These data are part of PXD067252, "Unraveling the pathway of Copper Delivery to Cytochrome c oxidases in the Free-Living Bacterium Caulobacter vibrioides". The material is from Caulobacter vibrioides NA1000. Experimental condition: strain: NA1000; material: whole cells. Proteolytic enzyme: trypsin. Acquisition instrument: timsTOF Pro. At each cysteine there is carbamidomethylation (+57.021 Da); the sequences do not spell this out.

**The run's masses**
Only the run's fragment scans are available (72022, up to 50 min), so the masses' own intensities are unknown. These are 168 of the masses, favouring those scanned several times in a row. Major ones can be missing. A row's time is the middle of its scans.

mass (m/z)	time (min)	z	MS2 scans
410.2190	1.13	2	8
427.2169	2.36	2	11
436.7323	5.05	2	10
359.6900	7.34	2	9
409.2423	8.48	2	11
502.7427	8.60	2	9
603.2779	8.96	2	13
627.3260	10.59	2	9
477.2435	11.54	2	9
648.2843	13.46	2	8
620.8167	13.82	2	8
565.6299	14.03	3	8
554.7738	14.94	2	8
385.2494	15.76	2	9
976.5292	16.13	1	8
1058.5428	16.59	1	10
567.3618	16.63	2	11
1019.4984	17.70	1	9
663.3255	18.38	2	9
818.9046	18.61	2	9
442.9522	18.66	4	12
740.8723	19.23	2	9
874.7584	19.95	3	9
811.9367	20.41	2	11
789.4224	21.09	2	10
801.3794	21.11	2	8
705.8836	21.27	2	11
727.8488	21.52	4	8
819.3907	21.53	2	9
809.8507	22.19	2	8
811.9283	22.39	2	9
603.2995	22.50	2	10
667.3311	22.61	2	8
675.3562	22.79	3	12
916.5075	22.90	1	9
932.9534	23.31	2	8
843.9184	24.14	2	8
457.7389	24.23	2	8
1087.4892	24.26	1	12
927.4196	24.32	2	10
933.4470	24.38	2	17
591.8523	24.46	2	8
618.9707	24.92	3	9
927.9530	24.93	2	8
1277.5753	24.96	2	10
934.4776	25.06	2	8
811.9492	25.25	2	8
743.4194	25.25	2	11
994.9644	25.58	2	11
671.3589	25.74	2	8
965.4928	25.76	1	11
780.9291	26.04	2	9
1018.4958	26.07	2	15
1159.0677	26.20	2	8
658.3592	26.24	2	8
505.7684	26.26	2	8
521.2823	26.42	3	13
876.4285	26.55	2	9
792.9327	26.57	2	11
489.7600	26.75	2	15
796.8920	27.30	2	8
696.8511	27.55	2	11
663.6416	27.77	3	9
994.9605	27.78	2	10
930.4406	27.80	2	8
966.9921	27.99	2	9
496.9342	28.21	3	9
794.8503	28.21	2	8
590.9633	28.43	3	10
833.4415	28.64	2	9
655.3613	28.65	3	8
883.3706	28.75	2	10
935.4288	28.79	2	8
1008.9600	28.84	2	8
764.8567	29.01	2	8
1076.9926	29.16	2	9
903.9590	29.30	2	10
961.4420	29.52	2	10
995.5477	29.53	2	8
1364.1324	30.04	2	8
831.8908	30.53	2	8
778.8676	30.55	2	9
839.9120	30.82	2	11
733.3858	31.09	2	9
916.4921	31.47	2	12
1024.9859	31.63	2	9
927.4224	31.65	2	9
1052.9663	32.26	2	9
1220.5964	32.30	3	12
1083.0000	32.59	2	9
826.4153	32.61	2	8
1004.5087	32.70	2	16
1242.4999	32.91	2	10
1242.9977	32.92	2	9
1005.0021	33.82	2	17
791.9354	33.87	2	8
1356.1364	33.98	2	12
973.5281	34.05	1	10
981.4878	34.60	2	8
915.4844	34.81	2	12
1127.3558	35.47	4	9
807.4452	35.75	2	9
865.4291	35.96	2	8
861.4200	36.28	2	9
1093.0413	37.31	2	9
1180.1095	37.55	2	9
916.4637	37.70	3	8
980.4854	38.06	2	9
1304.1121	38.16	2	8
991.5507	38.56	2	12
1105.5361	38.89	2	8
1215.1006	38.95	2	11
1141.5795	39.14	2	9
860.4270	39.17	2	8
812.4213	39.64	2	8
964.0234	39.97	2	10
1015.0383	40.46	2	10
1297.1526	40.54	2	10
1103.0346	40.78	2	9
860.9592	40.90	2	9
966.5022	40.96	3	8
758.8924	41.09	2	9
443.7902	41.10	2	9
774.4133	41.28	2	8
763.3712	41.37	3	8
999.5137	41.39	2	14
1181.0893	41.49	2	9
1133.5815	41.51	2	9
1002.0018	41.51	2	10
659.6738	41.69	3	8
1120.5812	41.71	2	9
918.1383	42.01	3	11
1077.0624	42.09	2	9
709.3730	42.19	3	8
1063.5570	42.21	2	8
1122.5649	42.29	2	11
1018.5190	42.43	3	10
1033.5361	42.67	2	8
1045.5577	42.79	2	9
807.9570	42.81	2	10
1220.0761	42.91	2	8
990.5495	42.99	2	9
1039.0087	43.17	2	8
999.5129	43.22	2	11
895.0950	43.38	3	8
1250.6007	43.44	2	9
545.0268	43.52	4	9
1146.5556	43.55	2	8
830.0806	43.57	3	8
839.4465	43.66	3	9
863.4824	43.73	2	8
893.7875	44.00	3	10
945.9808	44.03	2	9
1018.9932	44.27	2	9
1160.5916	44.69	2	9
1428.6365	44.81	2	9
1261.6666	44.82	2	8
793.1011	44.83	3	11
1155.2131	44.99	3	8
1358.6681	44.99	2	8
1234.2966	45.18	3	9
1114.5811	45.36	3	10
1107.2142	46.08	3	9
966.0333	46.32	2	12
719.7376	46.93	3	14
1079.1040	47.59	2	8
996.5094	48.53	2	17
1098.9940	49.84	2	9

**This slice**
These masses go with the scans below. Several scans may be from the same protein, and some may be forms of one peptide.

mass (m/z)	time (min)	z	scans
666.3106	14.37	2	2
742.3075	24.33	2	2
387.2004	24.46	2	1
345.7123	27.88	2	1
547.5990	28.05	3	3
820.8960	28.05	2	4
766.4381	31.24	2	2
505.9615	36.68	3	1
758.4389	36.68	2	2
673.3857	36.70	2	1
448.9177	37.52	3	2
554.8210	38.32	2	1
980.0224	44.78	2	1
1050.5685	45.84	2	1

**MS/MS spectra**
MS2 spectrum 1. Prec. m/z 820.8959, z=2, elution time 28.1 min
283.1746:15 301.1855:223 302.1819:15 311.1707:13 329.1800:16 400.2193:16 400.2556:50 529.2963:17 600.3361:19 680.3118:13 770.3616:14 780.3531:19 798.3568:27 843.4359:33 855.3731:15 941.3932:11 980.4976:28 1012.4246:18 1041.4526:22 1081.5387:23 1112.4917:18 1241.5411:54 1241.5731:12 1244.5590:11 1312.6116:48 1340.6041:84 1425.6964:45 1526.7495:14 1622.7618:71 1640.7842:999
Annotated peaks: 301.1855 = y3, 400.2556 = y4, 529.2963 = y5, 600.3361 = y6, 843.4359 = y8, 980.4976 = y9, 1081.5387 = y10, 1241.5731 = y11, 1312.6116 = y12, 1425.6964 = y13, 1526.7495 = y14, 329.1800 = b3, 400.2193 = b4, 798.3568 = b7, 855.3731 = b8, 1041.4526 = b9, 1112.4917 = b10, 1241.5411 = b11, 1340.6041 = b12, 283.1746 = y3-H2O, 311.1707 = b3-H2O, 780.3531 = b7-H2O, 770.3616 = a7, 1640.7842 = p
Potential peptides:
1) NTLACTHGWAEVPGK (99%)
From: Succinate dehydrogenase iron-sulfur subunit (CCNA_03641, A0A0H3CC40)

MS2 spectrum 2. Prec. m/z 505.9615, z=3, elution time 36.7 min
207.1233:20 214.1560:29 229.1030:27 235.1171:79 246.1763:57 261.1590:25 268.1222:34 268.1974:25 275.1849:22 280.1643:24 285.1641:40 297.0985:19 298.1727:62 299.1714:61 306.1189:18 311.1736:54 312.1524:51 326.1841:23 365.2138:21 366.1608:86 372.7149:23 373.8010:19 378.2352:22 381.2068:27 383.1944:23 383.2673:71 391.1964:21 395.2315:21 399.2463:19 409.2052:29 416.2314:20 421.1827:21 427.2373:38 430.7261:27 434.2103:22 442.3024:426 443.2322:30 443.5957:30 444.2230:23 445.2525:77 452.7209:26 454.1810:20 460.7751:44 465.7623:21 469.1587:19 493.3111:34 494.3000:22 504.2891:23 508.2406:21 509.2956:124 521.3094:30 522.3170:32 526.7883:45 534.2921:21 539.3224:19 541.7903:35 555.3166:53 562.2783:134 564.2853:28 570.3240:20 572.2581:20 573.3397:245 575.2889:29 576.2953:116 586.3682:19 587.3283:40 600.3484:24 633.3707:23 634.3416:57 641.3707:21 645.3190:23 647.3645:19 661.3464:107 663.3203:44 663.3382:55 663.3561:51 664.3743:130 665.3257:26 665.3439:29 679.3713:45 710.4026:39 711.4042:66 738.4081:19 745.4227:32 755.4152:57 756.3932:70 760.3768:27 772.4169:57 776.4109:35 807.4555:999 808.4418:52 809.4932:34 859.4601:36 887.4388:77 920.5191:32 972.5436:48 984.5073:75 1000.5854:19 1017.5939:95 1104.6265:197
Annotated peaks: 442.3024 = y4, 573.3397 = y5, 710.4026 = y6, 807.4555 = y7, 460.7751 = y8²⁺, 1017.5939 = y9, 509.2956 = y9²⁺, 1104.6265 = y10, 299.1714 = b3, 600.3484 = y11-H2O²⁺, 395.2315 = b4-NH3, 207.1233 = int. PH-CO, 229.1030 = int. MP, 235.1171 = int. PH, 366.1608 = int. PHM, 427.2373 = int. MPVV, 562.2783 = int. PHMPV, 576.2953 = int. PLPHM, 661.3464 = int. PHMPVV
Potential peptides:
1) AVQISPLPHMPVVK (99%)
From: Succinate dehydrogenase iron-sulfur subunit (CCNA_03641, A0A0H3CC40)

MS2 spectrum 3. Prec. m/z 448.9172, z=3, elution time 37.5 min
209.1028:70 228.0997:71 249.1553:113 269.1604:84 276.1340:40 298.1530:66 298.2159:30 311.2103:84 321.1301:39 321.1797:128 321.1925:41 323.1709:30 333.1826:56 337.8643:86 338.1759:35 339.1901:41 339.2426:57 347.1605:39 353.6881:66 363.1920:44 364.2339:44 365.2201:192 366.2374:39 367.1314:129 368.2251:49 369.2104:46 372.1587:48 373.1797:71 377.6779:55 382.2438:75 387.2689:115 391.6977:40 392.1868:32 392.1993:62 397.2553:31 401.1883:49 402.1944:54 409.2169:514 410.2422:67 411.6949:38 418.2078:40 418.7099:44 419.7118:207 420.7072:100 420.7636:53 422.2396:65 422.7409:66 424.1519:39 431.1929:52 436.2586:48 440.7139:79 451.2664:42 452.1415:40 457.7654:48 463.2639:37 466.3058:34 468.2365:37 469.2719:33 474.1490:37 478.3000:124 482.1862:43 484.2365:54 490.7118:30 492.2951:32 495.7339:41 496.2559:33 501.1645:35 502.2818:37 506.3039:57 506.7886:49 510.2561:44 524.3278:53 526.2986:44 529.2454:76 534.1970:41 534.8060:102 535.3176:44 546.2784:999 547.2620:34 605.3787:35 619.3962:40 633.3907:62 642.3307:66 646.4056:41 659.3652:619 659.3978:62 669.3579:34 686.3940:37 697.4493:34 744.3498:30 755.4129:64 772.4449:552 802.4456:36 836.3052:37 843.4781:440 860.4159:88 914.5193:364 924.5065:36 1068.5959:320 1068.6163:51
Annotated peaks: 338.1759 = y2, 409.2169 = y3, 546.2784 = y4, 659.3652 = y5, 772.4449 = y6, 843.4781 = y7, 422.2396 = y7²⁺, 914.5193 = y8, 457.7654 = y8²⁺, 337.8643 = y9³⁺, 1068.5959 = y10, 534.8060 = y10²⁺, 686.3940 = b7, 392.1868 = y3-NH3, 529.2454 = y4-NH3, 642.3307 = y5-NH3, 755.4129 = y6-NH3, 249.1553 = a2, 209.1028 = int. HA, 364.2339 = int. LLH, 466.3058 = int. PAALL, 422.7409 = y7²⁺ M+1
Potential peptides:
1) YLGPAALLHAYR (99%)
From: Succinate dehydrogenase iron-sulfur subunit (CCNA_03641, A0A0H3CC40)

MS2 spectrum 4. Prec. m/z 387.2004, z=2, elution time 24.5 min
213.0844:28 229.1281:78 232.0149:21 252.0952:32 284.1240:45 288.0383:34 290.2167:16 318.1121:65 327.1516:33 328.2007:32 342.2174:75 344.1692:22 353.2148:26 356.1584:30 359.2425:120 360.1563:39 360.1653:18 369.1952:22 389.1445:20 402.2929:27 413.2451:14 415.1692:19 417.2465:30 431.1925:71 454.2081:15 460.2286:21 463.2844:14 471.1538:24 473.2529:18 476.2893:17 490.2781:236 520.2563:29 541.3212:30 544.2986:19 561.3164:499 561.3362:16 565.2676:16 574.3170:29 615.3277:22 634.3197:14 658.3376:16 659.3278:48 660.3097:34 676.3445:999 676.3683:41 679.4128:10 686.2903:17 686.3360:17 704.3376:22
Annotated peaks: 359.2425 = y3, 490.2781 = y4, 561.3164 = y5, 676.3445 = y6, 213.0844 = b2, 284.1240 = b3, 415.1692 = b4, 229.1281 = y2-NH3, 342.2174 = y3-NH3, 473.2529 = y4-NH3, 544.2986 = y5-NH3, 658.3376 = y6-H2O, 659.3278 = y6-NH3, 318.1121 = int. DAM, 431.1925 = int. DAML
Potential peptides:
1) PDAMLAR (95%)
From: Inner membrane protein (CCNA_00072, A0A0H3C2N3)

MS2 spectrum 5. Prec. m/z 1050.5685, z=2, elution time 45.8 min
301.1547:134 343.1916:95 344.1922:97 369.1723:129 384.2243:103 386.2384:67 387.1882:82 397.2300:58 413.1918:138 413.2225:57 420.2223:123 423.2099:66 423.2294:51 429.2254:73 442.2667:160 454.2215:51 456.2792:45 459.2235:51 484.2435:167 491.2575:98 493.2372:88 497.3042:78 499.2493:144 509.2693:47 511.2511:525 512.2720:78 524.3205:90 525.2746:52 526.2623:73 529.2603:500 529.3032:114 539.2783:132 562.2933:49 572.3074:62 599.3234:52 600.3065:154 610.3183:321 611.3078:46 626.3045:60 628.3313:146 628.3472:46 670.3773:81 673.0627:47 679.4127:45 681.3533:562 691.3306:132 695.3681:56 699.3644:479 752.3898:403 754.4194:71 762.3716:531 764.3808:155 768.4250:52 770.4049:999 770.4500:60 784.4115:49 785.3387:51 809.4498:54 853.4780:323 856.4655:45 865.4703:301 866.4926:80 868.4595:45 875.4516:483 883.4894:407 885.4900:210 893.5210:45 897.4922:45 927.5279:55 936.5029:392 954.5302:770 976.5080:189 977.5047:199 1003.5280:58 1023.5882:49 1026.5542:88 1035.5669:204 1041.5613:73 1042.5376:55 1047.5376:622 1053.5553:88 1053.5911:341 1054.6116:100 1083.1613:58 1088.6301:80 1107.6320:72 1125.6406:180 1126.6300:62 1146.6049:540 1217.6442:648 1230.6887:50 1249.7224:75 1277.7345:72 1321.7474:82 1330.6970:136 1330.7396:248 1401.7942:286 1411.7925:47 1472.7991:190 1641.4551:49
Annotated peaks: 420.2223 = y4, 491.2575 = y5, 562.2933 = y6, 691.3306 = y7, 762.3716 = y8, 875.4516 = y9, 976.5080 = y10, 1047.5376 = y11, 1146.6049 = y12, 1217.6442 = y13, 1330.7396 = y14, 1401.7942 = y15, 1472.7991 = y16, 387.1882 = b4, 529.2603 = b6, 628.3313 = b7, 699.3644 = b8, 770.4049 = b9, 883.4894 = b10, 954.5302 = b11, 1053.5911 = b12, 369.1723 = b4-H2O, 511.2511 = b6-H2O, 610.3183 = b7-H2O, 681.3533 = b8-H2O, 752.3898 = b9-H2O, 865.4703 = b10-H2O, 936.5029 = b11-H2O, 1035.5669 = b12-H2O, 1041.5613 = p-H2O²⁺, 977.5047 = y10 M+1
Potential peptides:
1) TVADAAVAALAVATLAEAAGTSR (99%)
From: Inner membrane protein (CCNA_00072, A0A0H3C2N3)

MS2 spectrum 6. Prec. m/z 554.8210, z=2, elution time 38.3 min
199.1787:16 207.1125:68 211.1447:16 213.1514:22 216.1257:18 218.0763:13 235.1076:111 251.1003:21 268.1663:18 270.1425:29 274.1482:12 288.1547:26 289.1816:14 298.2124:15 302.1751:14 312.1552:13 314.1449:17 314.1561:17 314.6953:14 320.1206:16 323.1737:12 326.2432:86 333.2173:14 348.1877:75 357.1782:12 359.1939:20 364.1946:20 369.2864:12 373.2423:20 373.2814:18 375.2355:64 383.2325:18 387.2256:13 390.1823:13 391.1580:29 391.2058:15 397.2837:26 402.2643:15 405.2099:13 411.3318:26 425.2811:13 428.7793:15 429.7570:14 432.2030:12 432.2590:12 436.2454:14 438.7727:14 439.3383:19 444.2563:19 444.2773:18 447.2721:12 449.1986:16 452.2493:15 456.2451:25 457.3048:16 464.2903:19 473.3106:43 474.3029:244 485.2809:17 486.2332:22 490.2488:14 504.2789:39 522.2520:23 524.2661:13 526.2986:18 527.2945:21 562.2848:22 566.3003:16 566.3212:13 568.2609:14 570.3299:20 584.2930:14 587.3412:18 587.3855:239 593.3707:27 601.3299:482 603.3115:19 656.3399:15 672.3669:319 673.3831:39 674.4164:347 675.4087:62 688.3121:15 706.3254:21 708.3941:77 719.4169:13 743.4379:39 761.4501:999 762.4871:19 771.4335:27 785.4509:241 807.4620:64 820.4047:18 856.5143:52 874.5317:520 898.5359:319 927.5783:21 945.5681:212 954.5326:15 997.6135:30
Annotated peaks: 375.2355 = y3, 474.3029 = y4, 587.3855 = y5, 674.4164 = y6, 761.4501 = y7, 874.5317 = y8, 945.5681 = y9, 235.1076 = b2, 348.1877 = b3, 522.2520 = b5, 743.4379 = y7-H2O, 856.5143 = y8-H2O, 464.2903 = y9-H2O²⁺, 207.1125 = a2, 270.1425 = int. LSS-H2O, 288.1547 = int. LSS, 359.1939 = int. ALSS, 387.2256 = int. SSIV
Potential peptides:
1) YALSSIVSIR (99%)
From: Inner membrane protein (CCNA_00072, A0A0H3C2N3)

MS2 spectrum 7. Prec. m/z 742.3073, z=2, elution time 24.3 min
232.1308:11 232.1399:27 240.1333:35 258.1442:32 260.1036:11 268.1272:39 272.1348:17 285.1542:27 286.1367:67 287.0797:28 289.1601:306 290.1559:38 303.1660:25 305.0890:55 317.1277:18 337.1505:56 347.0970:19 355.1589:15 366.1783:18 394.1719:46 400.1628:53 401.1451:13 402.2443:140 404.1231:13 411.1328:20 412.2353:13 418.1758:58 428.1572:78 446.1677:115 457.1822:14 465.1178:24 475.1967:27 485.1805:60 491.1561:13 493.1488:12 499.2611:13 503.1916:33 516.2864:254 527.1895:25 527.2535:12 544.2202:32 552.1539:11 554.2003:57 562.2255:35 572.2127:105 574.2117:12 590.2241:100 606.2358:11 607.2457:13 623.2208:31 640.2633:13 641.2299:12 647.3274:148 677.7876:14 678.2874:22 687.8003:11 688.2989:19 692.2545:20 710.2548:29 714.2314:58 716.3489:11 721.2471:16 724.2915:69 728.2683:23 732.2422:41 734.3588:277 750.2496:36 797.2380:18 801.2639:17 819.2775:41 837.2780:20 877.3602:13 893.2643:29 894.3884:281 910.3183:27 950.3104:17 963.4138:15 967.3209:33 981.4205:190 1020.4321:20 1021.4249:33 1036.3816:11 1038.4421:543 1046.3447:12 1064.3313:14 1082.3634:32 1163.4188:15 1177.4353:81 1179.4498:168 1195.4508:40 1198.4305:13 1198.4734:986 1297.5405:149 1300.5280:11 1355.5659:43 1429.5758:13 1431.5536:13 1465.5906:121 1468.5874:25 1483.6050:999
Annotated peaks: 232.1399 = y2, 289.1601 = y3, 402.2443 = y4, 516.2864 = y5, 647.3274 = y6, 734.3588 = y7, 894.3884 = y8, 981.4205 = y9, 1038.4421 = y10, 1198.4734 = y11, 1297.5405 = y12, 677.7876 = y13²⁺, 286.1367 = b3, 446.1677 = b4, 503.1916 = b5, 590.2241 = b6, 750.2496 = b7, 837.2780 = b8, 1082.3634 = b10, 1195.4508 = b11, 272.1348 = y3-NH3, 499.2611 = y5-NH3, 716.3489 = y7-H2O, 877.3602 = y8-NH3, 963.4138 = y9-H2O, 1020.4321 = y10-H2O, 1021.4249 = y10-NH3, 640.2633 = y12-H2O²⁺, 268.1272 = b3-H2O, 428.1572 = b4-H2O, 485.1805 = b5-H2O, 572.2127 = b6-H2O, 732.2422 = b7-H2O, 819.2775 = b8-H2O, 950.3104 = b9-H2O, 1177.4353 = b11-H2O, 258.1442 = a3, 418.1758 = a4, 475.1967 = a5, 562.2255 = a6, 1483.6050 = p, 260.1036 = int. VC, 285.1542 = int. NIG, 287.0797 = int. CGS-H2O, 305.0890 = int. CGS, 317.1277 = int. GVC, 465.1178 = int. CGSC, 493.1488 = int. CSMN, 678.2874 = y13²⁺ M+1
Potential peptides:
1) EGVCGSCSMNIGGR (99%)
From: Succinate dehydrogenase iron-sulfur subunit (CCNA_03641, A0A0H3CC40)

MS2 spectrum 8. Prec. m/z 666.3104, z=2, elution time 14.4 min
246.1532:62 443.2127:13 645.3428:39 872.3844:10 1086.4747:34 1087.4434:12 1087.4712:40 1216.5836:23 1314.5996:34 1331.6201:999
Annotated peaks: 246.1532 = y2, 645.3428 = y5, 1216.5836 = y10, 443.2127 = b4, 1086.4747 = b9, 872.3844 = y7-NH3, 1331.6201 = p, 1087.4712 = b9 M+1
Potential peptides:
1) DVVEEDRQDAR (90%)
From: Acetyltransferase (CCNA_00120, A0A0H3C608)

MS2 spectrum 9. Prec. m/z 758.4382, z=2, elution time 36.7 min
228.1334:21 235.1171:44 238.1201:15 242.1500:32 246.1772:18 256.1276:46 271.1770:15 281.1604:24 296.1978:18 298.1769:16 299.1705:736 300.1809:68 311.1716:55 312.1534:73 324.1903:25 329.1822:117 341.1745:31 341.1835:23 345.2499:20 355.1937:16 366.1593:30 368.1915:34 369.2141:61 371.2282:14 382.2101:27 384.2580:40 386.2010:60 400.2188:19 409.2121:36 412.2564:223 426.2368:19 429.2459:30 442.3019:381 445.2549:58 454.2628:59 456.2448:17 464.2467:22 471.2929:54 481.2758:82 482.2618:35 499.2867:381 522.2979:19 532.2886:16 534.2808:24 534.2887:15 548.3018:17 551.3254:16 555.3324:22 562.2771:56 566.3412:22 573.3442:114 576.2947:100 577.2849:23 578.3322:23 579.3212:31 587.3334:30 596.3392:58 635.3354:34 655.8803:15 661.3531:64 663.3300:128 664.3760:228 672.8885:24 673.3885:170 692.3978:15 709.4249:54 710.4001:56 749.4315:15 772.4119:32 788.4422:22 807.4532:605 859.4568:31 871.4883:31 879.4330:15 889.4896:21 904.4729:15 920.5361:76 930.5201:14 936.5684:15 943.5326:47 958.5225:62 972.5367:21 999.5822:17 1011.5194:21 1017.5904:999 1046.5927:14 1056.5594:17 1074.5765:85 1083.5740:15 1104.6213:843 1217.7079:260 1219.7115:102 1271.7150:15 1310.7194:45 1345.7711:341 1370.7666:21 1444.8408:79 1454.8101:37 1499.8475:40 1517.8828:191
The same neutral mass as scan 2, in a different charge state and at about the same time. Recurring here: that scan's b3, y4, y5, y6, y7, y9 and y10.
Annotated peaks: 246.1772 = y2, 345.2499 = y3, 442.3019 = y4, 573.3442 = y5, 710.4001 = y6, 807.4532 = y7, 920.5361 = y8, 1017.5904 = y9, 1104.6213 = y10, 1217.7079 = y11, 1345.7711 = y12, 673.3885 = y12²⁺, 1444.8408 = y13, 299.1705 = b3, 412.2564 = b4, 499.2867 = b5, 596.3392 = b6, 709.4249 = b7, 943.5326 = b9, 1074.5765 = b10, 664.3760 = y12-H2O²⁺, 281.1604 = b3-H2O, 481.2758 = b5-H2O, 482.2618 = b5-NH3, 578.3322 = b6-H2O, 692.3978 = b7-NH3, 1056.5594 = b10-H2O, 271.1770 = a3, 384.2580 = a4, 471.2929 = a5, 749.4315 = p-H2O²⁺, 228.1334 = int. VQ, 235.1171 = int. PH, 242.1500 = int. QI, 296.1978 = int. PVV, 298.1769 = int. ISP, 311.1716 = int. QIS-H2O, 329.1822 = int. QIS, 366.1593 = int. PHM, 426.2368 = int. QISP, 445.2549 = int. PLPH, 562.2771 = int. PHMPV, 576.2947 = int. PLPHM, 661.3531 = int. PHMPVV
Potential peptides:
1) AVQISPLPHMPVVK (99%)
From: Succinate dehydrogenase iron-sulfur subunit (CCNA_03641, A0A0H3CC40)

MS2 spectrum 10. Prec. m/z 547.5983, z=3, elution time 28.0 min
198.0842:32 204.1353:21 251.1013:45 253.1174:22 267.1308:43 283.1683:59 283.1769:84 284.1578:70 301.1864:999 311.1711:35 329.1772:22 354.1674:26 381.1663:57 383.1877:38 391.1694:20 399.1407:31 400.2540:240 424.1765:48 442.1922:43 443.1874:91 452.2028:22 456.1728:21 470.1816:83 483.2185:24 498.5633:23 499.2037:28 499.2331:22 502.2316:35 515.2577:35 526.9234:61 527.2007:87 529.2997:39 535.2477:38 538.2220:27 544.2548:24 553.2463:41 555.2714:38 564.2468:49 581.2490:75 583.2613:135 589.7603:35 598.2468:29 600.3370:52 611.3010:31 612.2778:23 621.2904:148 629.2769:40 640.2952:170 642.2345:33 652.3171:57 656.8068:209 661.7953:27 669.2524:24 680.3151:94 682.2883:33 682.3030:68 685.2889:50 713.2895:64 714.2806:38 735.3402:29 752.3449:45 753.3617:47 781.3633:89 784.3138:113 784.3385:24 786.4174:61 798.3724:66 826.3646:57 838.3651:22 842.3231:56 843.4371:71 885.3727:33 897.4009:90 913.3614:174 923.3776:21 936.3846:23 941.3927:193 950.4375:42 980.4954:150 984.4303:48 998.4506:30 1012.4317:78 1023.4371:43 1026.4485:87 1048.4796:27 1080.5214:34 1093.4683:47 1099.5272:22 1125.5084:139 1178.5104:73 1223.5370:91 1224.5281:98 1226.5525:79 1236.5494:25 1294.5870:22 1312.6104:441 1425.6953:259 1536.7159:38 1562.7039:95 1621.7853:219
The same neutral mass as scan 1, in a different charge state and at about the same time. Recurring here: scan 1's y3, y4, y5, y6, y8, y9, y12 and y13.
Annotated peaks: 204.1353 = y2, 301.1864 = y3, 400.2540 = y4, 529.2997 = y5, 600.3370 = y6, 786.4174 = y7, 843.4371 = y8, 980.4954 = y9, 621.2904 = y11²⁺, 1312.6104 = y12, 656.8068 = y12²⁺, 1425.6953 = y13, 329.1772 = b3, 283.1769 = y3-H2O, 284.1578 = y3-NH3, 1294.5870 = y12-H2O, 198.0842 = b2-H2O, 311.1711 = b3-H2O, 383.1877 = b4-NH3, 391.1694 = b7-NH3²⁺, 838.3651 = b8-NH3, 1023.4371 = b9-H2O, 1223.5370 = b11-H2O, 1224.5281 = b11-NH3, 612.2778 = b11-H2O²⁺, 661.7953 = b12-H2O²⁺, 381.1663 = int. HGW, 452.2028 = int. HGWA, 470.1816 = int. ACTH
Potential peptides:
1) NTLACTHGWAEVPGK (99%)
From: Succinate dehydrogenase iron-sulfur subunit (CCNA_03641, A0A0H3CC40)

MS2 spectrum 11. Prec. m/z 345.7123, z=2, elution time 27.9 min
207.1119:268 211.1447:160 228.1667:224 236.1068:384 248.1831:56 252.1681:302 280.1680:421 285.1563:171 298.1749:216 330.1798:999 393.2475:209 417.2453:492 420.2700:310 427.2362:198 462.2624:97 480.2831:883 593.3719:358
Annotated peaks: nothing assigned
Potential peptides: not identified

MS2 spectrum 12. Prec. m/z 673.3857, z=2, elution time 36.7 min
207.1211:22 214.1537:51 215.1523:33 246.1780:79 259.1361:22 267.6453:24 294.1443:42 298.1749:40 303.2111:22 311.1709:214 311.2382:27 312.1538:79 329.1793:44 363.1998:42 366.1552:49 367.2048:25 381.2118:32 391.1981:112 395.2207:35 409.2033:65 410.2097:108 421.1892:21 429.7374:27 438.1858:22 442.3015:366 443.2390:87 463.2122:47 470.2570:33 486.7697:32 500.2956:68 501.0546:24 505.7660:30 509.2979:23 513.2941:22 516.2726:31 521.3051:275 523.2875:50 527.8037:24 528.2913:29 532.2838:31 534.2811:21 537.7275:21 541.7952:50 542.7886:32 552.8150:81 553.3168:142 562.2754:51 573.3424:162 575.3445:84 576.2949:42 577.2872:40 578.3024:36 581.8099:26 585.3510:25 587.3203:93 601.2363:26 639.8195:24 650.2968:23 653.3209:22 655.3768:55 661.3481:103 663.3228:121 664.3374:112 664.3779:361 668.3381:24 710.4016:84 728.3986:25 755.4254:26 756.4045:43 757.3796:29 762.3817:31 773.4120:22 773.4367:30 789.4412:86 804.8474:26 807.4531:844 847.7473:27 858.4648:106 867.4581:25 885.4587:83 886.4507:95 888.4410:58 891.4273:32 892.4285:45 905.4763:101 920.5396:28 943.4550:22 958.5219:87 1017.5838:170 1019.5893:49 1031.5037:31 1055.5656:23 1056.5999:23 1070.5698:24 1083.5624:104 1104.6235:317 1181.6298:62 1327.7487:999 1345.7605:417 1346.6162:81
Relative to scan 9, the neutral mass is about 170.11 Da lighter. Shared peaks include scan 9's y2, y4, y5, y6, y7, y8, y9 and y10. Shifted by that mass: scan 9's b5 to 329.1793 (b3 here), b9 to 773.4367 (b7 here).
Annotated peaks: 246.1780 = y2, 442.3015 = y4, 573.3424 = y5, 710.4016 = y6, 807.4531 = y7, 920.5396 = y8, 1017.5838 = y9, 509.2979 = y9²⁺, 1104.6235 = y10, 552.8150 = y10²⁺, 329.1793 = b3, 773.4367 = b7, 311.1709 = b3-H2O, 312.1538 = b3-NH3, 409.2033 = b4-NH3, 521.3051 = b5-H2O, 755.4254 = b7-H2O, 756.4045 = b7-NH3, 886.4507 = b8-H2O, 1083.5624 = b10-NH3, 541.7952 = b10-H2O²⁺, 214.1537 = a2, 664.3779 = p-H2O²⁺, 1345.7605 = p, 298.1749 = int. ISP, 463.2122 = int. PHMP, 576.2949 = int. PLPHM, 661.3481 = int. PHMPVV
Potential peptides:
1) QISPLPHMPVVK (99%)
From: Succinate dehydrogenase iron-sulfur subunit (CCNA_03641, A0A0H3CC40)

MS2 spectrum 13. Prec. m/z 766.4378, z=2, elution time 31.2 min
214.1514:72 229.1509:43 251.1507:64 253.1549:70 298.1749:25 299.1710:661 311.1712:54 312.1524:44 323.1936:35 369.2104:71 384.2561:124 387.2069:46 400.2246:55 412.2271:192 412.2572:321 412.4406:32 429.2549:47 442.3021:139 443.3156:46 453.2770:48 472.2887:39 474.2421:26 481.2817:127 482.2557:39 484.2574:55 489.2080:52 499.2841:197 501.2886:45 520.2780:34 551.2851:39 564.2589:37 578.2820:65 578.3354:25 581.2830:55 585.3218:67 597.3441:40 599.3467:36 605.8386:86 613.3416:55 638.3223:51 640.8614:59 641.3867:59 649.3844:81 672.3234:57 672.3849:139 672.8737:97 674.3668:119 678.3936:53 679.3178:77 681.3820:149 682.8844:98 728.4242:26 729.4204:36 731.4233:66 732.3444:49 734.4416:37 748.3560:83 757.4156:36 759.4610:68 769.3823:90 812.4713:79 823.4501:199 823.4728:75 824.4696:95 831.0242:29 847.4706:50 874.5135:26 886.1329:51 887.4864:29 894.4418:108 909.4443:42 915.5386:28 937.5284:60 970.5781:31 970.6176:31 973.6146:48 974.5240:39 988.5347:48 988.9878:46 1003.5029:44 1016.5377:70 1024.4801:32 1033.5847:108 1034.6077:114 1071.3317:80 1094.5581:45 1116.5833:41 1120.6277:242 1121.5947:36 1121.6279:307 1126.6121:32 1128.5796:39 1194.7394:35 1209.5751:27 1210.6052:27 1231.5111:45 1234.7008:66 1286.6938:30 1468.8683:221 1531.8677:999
Relative to scan 2, the neutral mass is about 16.00 Da heavier. Shared peaks include scan 2's b3 and y4. Moved by the same mass: that scan's y7 to 823.4501, y9 to 1033.5847, y10 to 1120.6277.
Annotated peaks: 442.3021 = y4, 823.4501 = y7, 412.2271 = y7²⁺, 1033.5847 = y9, 1120.6277 = y10, 681.3820 = y12²⁺, 299.1710 = b3, 412.2572 = b4, 499.2841 = b5, 1286.6938 = b12, 229.1509 = y2-NH3, 649.3844 = y12-CH4SO²⁺, 672.3849 = y12-H2O²⁺, 672.8737 = y12-NH3²⁺, 481.2817 = b5-H2O, 482.2557 = b5-NH3, 578.3354 = b6-H2O, 734.4416 = p-CH4SO²⁺, 1531.8677 = p, 298.1749 = int. ISP, 1121.6279 = y10 M+1
Potential peptides:
1) AVQISPLPHM(ox)PVVK (99%)
From: Succinate dehydrogenase iron-sulfur subunit (CCNA_03641, A0A0H3CC40)

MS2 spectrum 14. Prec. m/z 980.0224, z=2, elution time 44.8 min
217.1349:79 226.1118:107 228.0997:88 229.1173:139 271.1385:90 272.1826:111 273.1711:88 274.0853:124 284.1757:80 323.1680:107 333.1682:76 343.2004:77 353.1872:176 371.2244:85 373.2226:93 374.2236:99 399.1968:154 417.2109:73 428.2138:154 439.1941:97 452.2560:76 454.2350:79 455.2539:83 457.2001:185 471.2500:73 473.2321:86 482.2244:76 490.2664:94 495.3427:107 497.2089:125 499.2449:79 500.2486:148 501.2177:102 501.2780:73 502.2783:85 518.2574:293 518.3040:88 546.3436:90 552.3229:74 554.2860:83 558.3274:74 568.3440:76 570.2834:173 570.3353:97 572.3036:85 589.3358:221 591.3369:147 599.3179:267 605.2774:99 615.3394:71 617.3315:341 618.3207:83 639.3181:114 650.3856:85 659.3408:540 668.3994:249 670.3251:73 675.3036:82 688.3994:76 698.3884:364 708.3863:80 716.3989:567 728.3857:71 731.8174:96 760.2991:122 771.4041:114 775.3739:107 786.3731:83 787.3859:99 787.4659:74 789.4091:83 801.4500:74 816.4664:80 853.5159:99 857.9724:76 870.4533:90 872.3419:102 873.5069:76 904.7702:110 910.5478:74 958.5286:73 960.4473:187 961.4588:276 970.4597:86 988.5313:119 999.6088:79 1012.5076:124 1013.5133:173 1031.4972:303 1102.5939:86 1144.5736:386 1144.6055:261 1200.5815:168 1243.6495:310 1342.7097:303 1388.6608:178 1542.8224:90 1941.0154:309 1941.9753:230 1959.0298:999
Annotated peaks: 373.2226 = y3, 501.2780 = y4, 659.3408 = y6, 960.4473 = y8, 1031.4972 = y9, 1144.5736 = y10, 1243.6495 = y11, 1342.7097 = y12, 1542.8224 = y14, 857.9724 = y16²⁺, 417.2109 = b4, 518.2574 = b5, 617.3315 = b6, 716.3989 = b7, 399.1968 = b4-H2O, 500.2486 = b5-H2O, 599.3179 = b6-H2O, 698.3884 = b7-H2O, 910.5478 = b9-H2O, 217.1349 = a2, 490.2664 = a5, 589.3358 = a6, 688.3994 = a7, 1959.0298 = p, 428.2138 = int. TQTP
Potential peptides:
1) FPTATVVVLAWDGTQTPR (99%)
From: Phosphohistidine phosphatase SixA (sixA, A0A0H3C5R5)

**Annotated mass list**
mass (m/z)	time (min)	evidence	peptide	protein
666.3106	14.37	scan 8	DVVEEDRQDAR	Acetyltransferase (A0A0H3C608)
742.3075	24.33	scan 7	EGVCGSCSMNIGGR	Succinate dehydrogenase iron-sulfur subunit (A0A0H3CC40)
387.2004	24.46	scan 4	PDAMLAR	Inner membrane protein (A0A0H3C2N3)
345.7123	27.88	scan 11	not assigned	-
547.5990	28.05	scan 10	NTLACTHGWAEVPGK	Succinate dehydrogenase iron-sulfur subunit (A0A0H3CC40)
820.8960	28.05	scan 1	NTLACTHGWAEVPGK	Succinate dehydrogenase iron-sulfur subunit (A0A0H3CC40)
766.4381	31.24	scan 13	AVQISPLPHM(ox)PVVK	Succinate dehydrogenase iron-sulfur subunit (A0A0H3CC40)
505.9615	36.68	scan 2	AVQISPLPHMPVVK	Succinate dehydrogenase iron-sulfur subunit (A0A0H3CC40)
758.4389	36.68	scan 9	AVQISPLPHMPVVK	Succinate dehydrogenase iron-sulfur subunit (A0A0H3CC40)
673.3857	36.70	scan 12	QISPLPHMPVVK	Succinate dehydrogenase iron-sulfur subunit (A0A0H3CC40)
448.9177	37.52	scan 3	YLGPAALLHAYR	Succinate dehydrogenase iron-sulfur subunit (A0A0H3CC40)
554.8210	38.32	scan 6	YALSSIVSIR	Inner membrane protein (A0A0H3C2N3)
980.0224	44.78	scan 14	FPTATVVVLAWDGTQTPR	sixA
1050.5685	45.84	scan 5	TVADAAVAALAVATLAEAAGTSR	Inner membrane protein (A0A0H3C2N3)

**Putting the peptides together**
- Scans 1, 2, 3, 7, 9, 10, 12 and 13: 5 peptides of Succinate dehydrogenase iron-sulfur subunit (CCNA_03641, A0A0H3CC40). These scans cover residues 82-124 and 191-202 of its 260 residues.
- Scans 4, 5 and 6: 3 peptides of Inner membrane protein (CCNA_00072, A0A0H3C2N3). These scans cover residues 117-139, 205-214 and 224-230 of its 298 residues.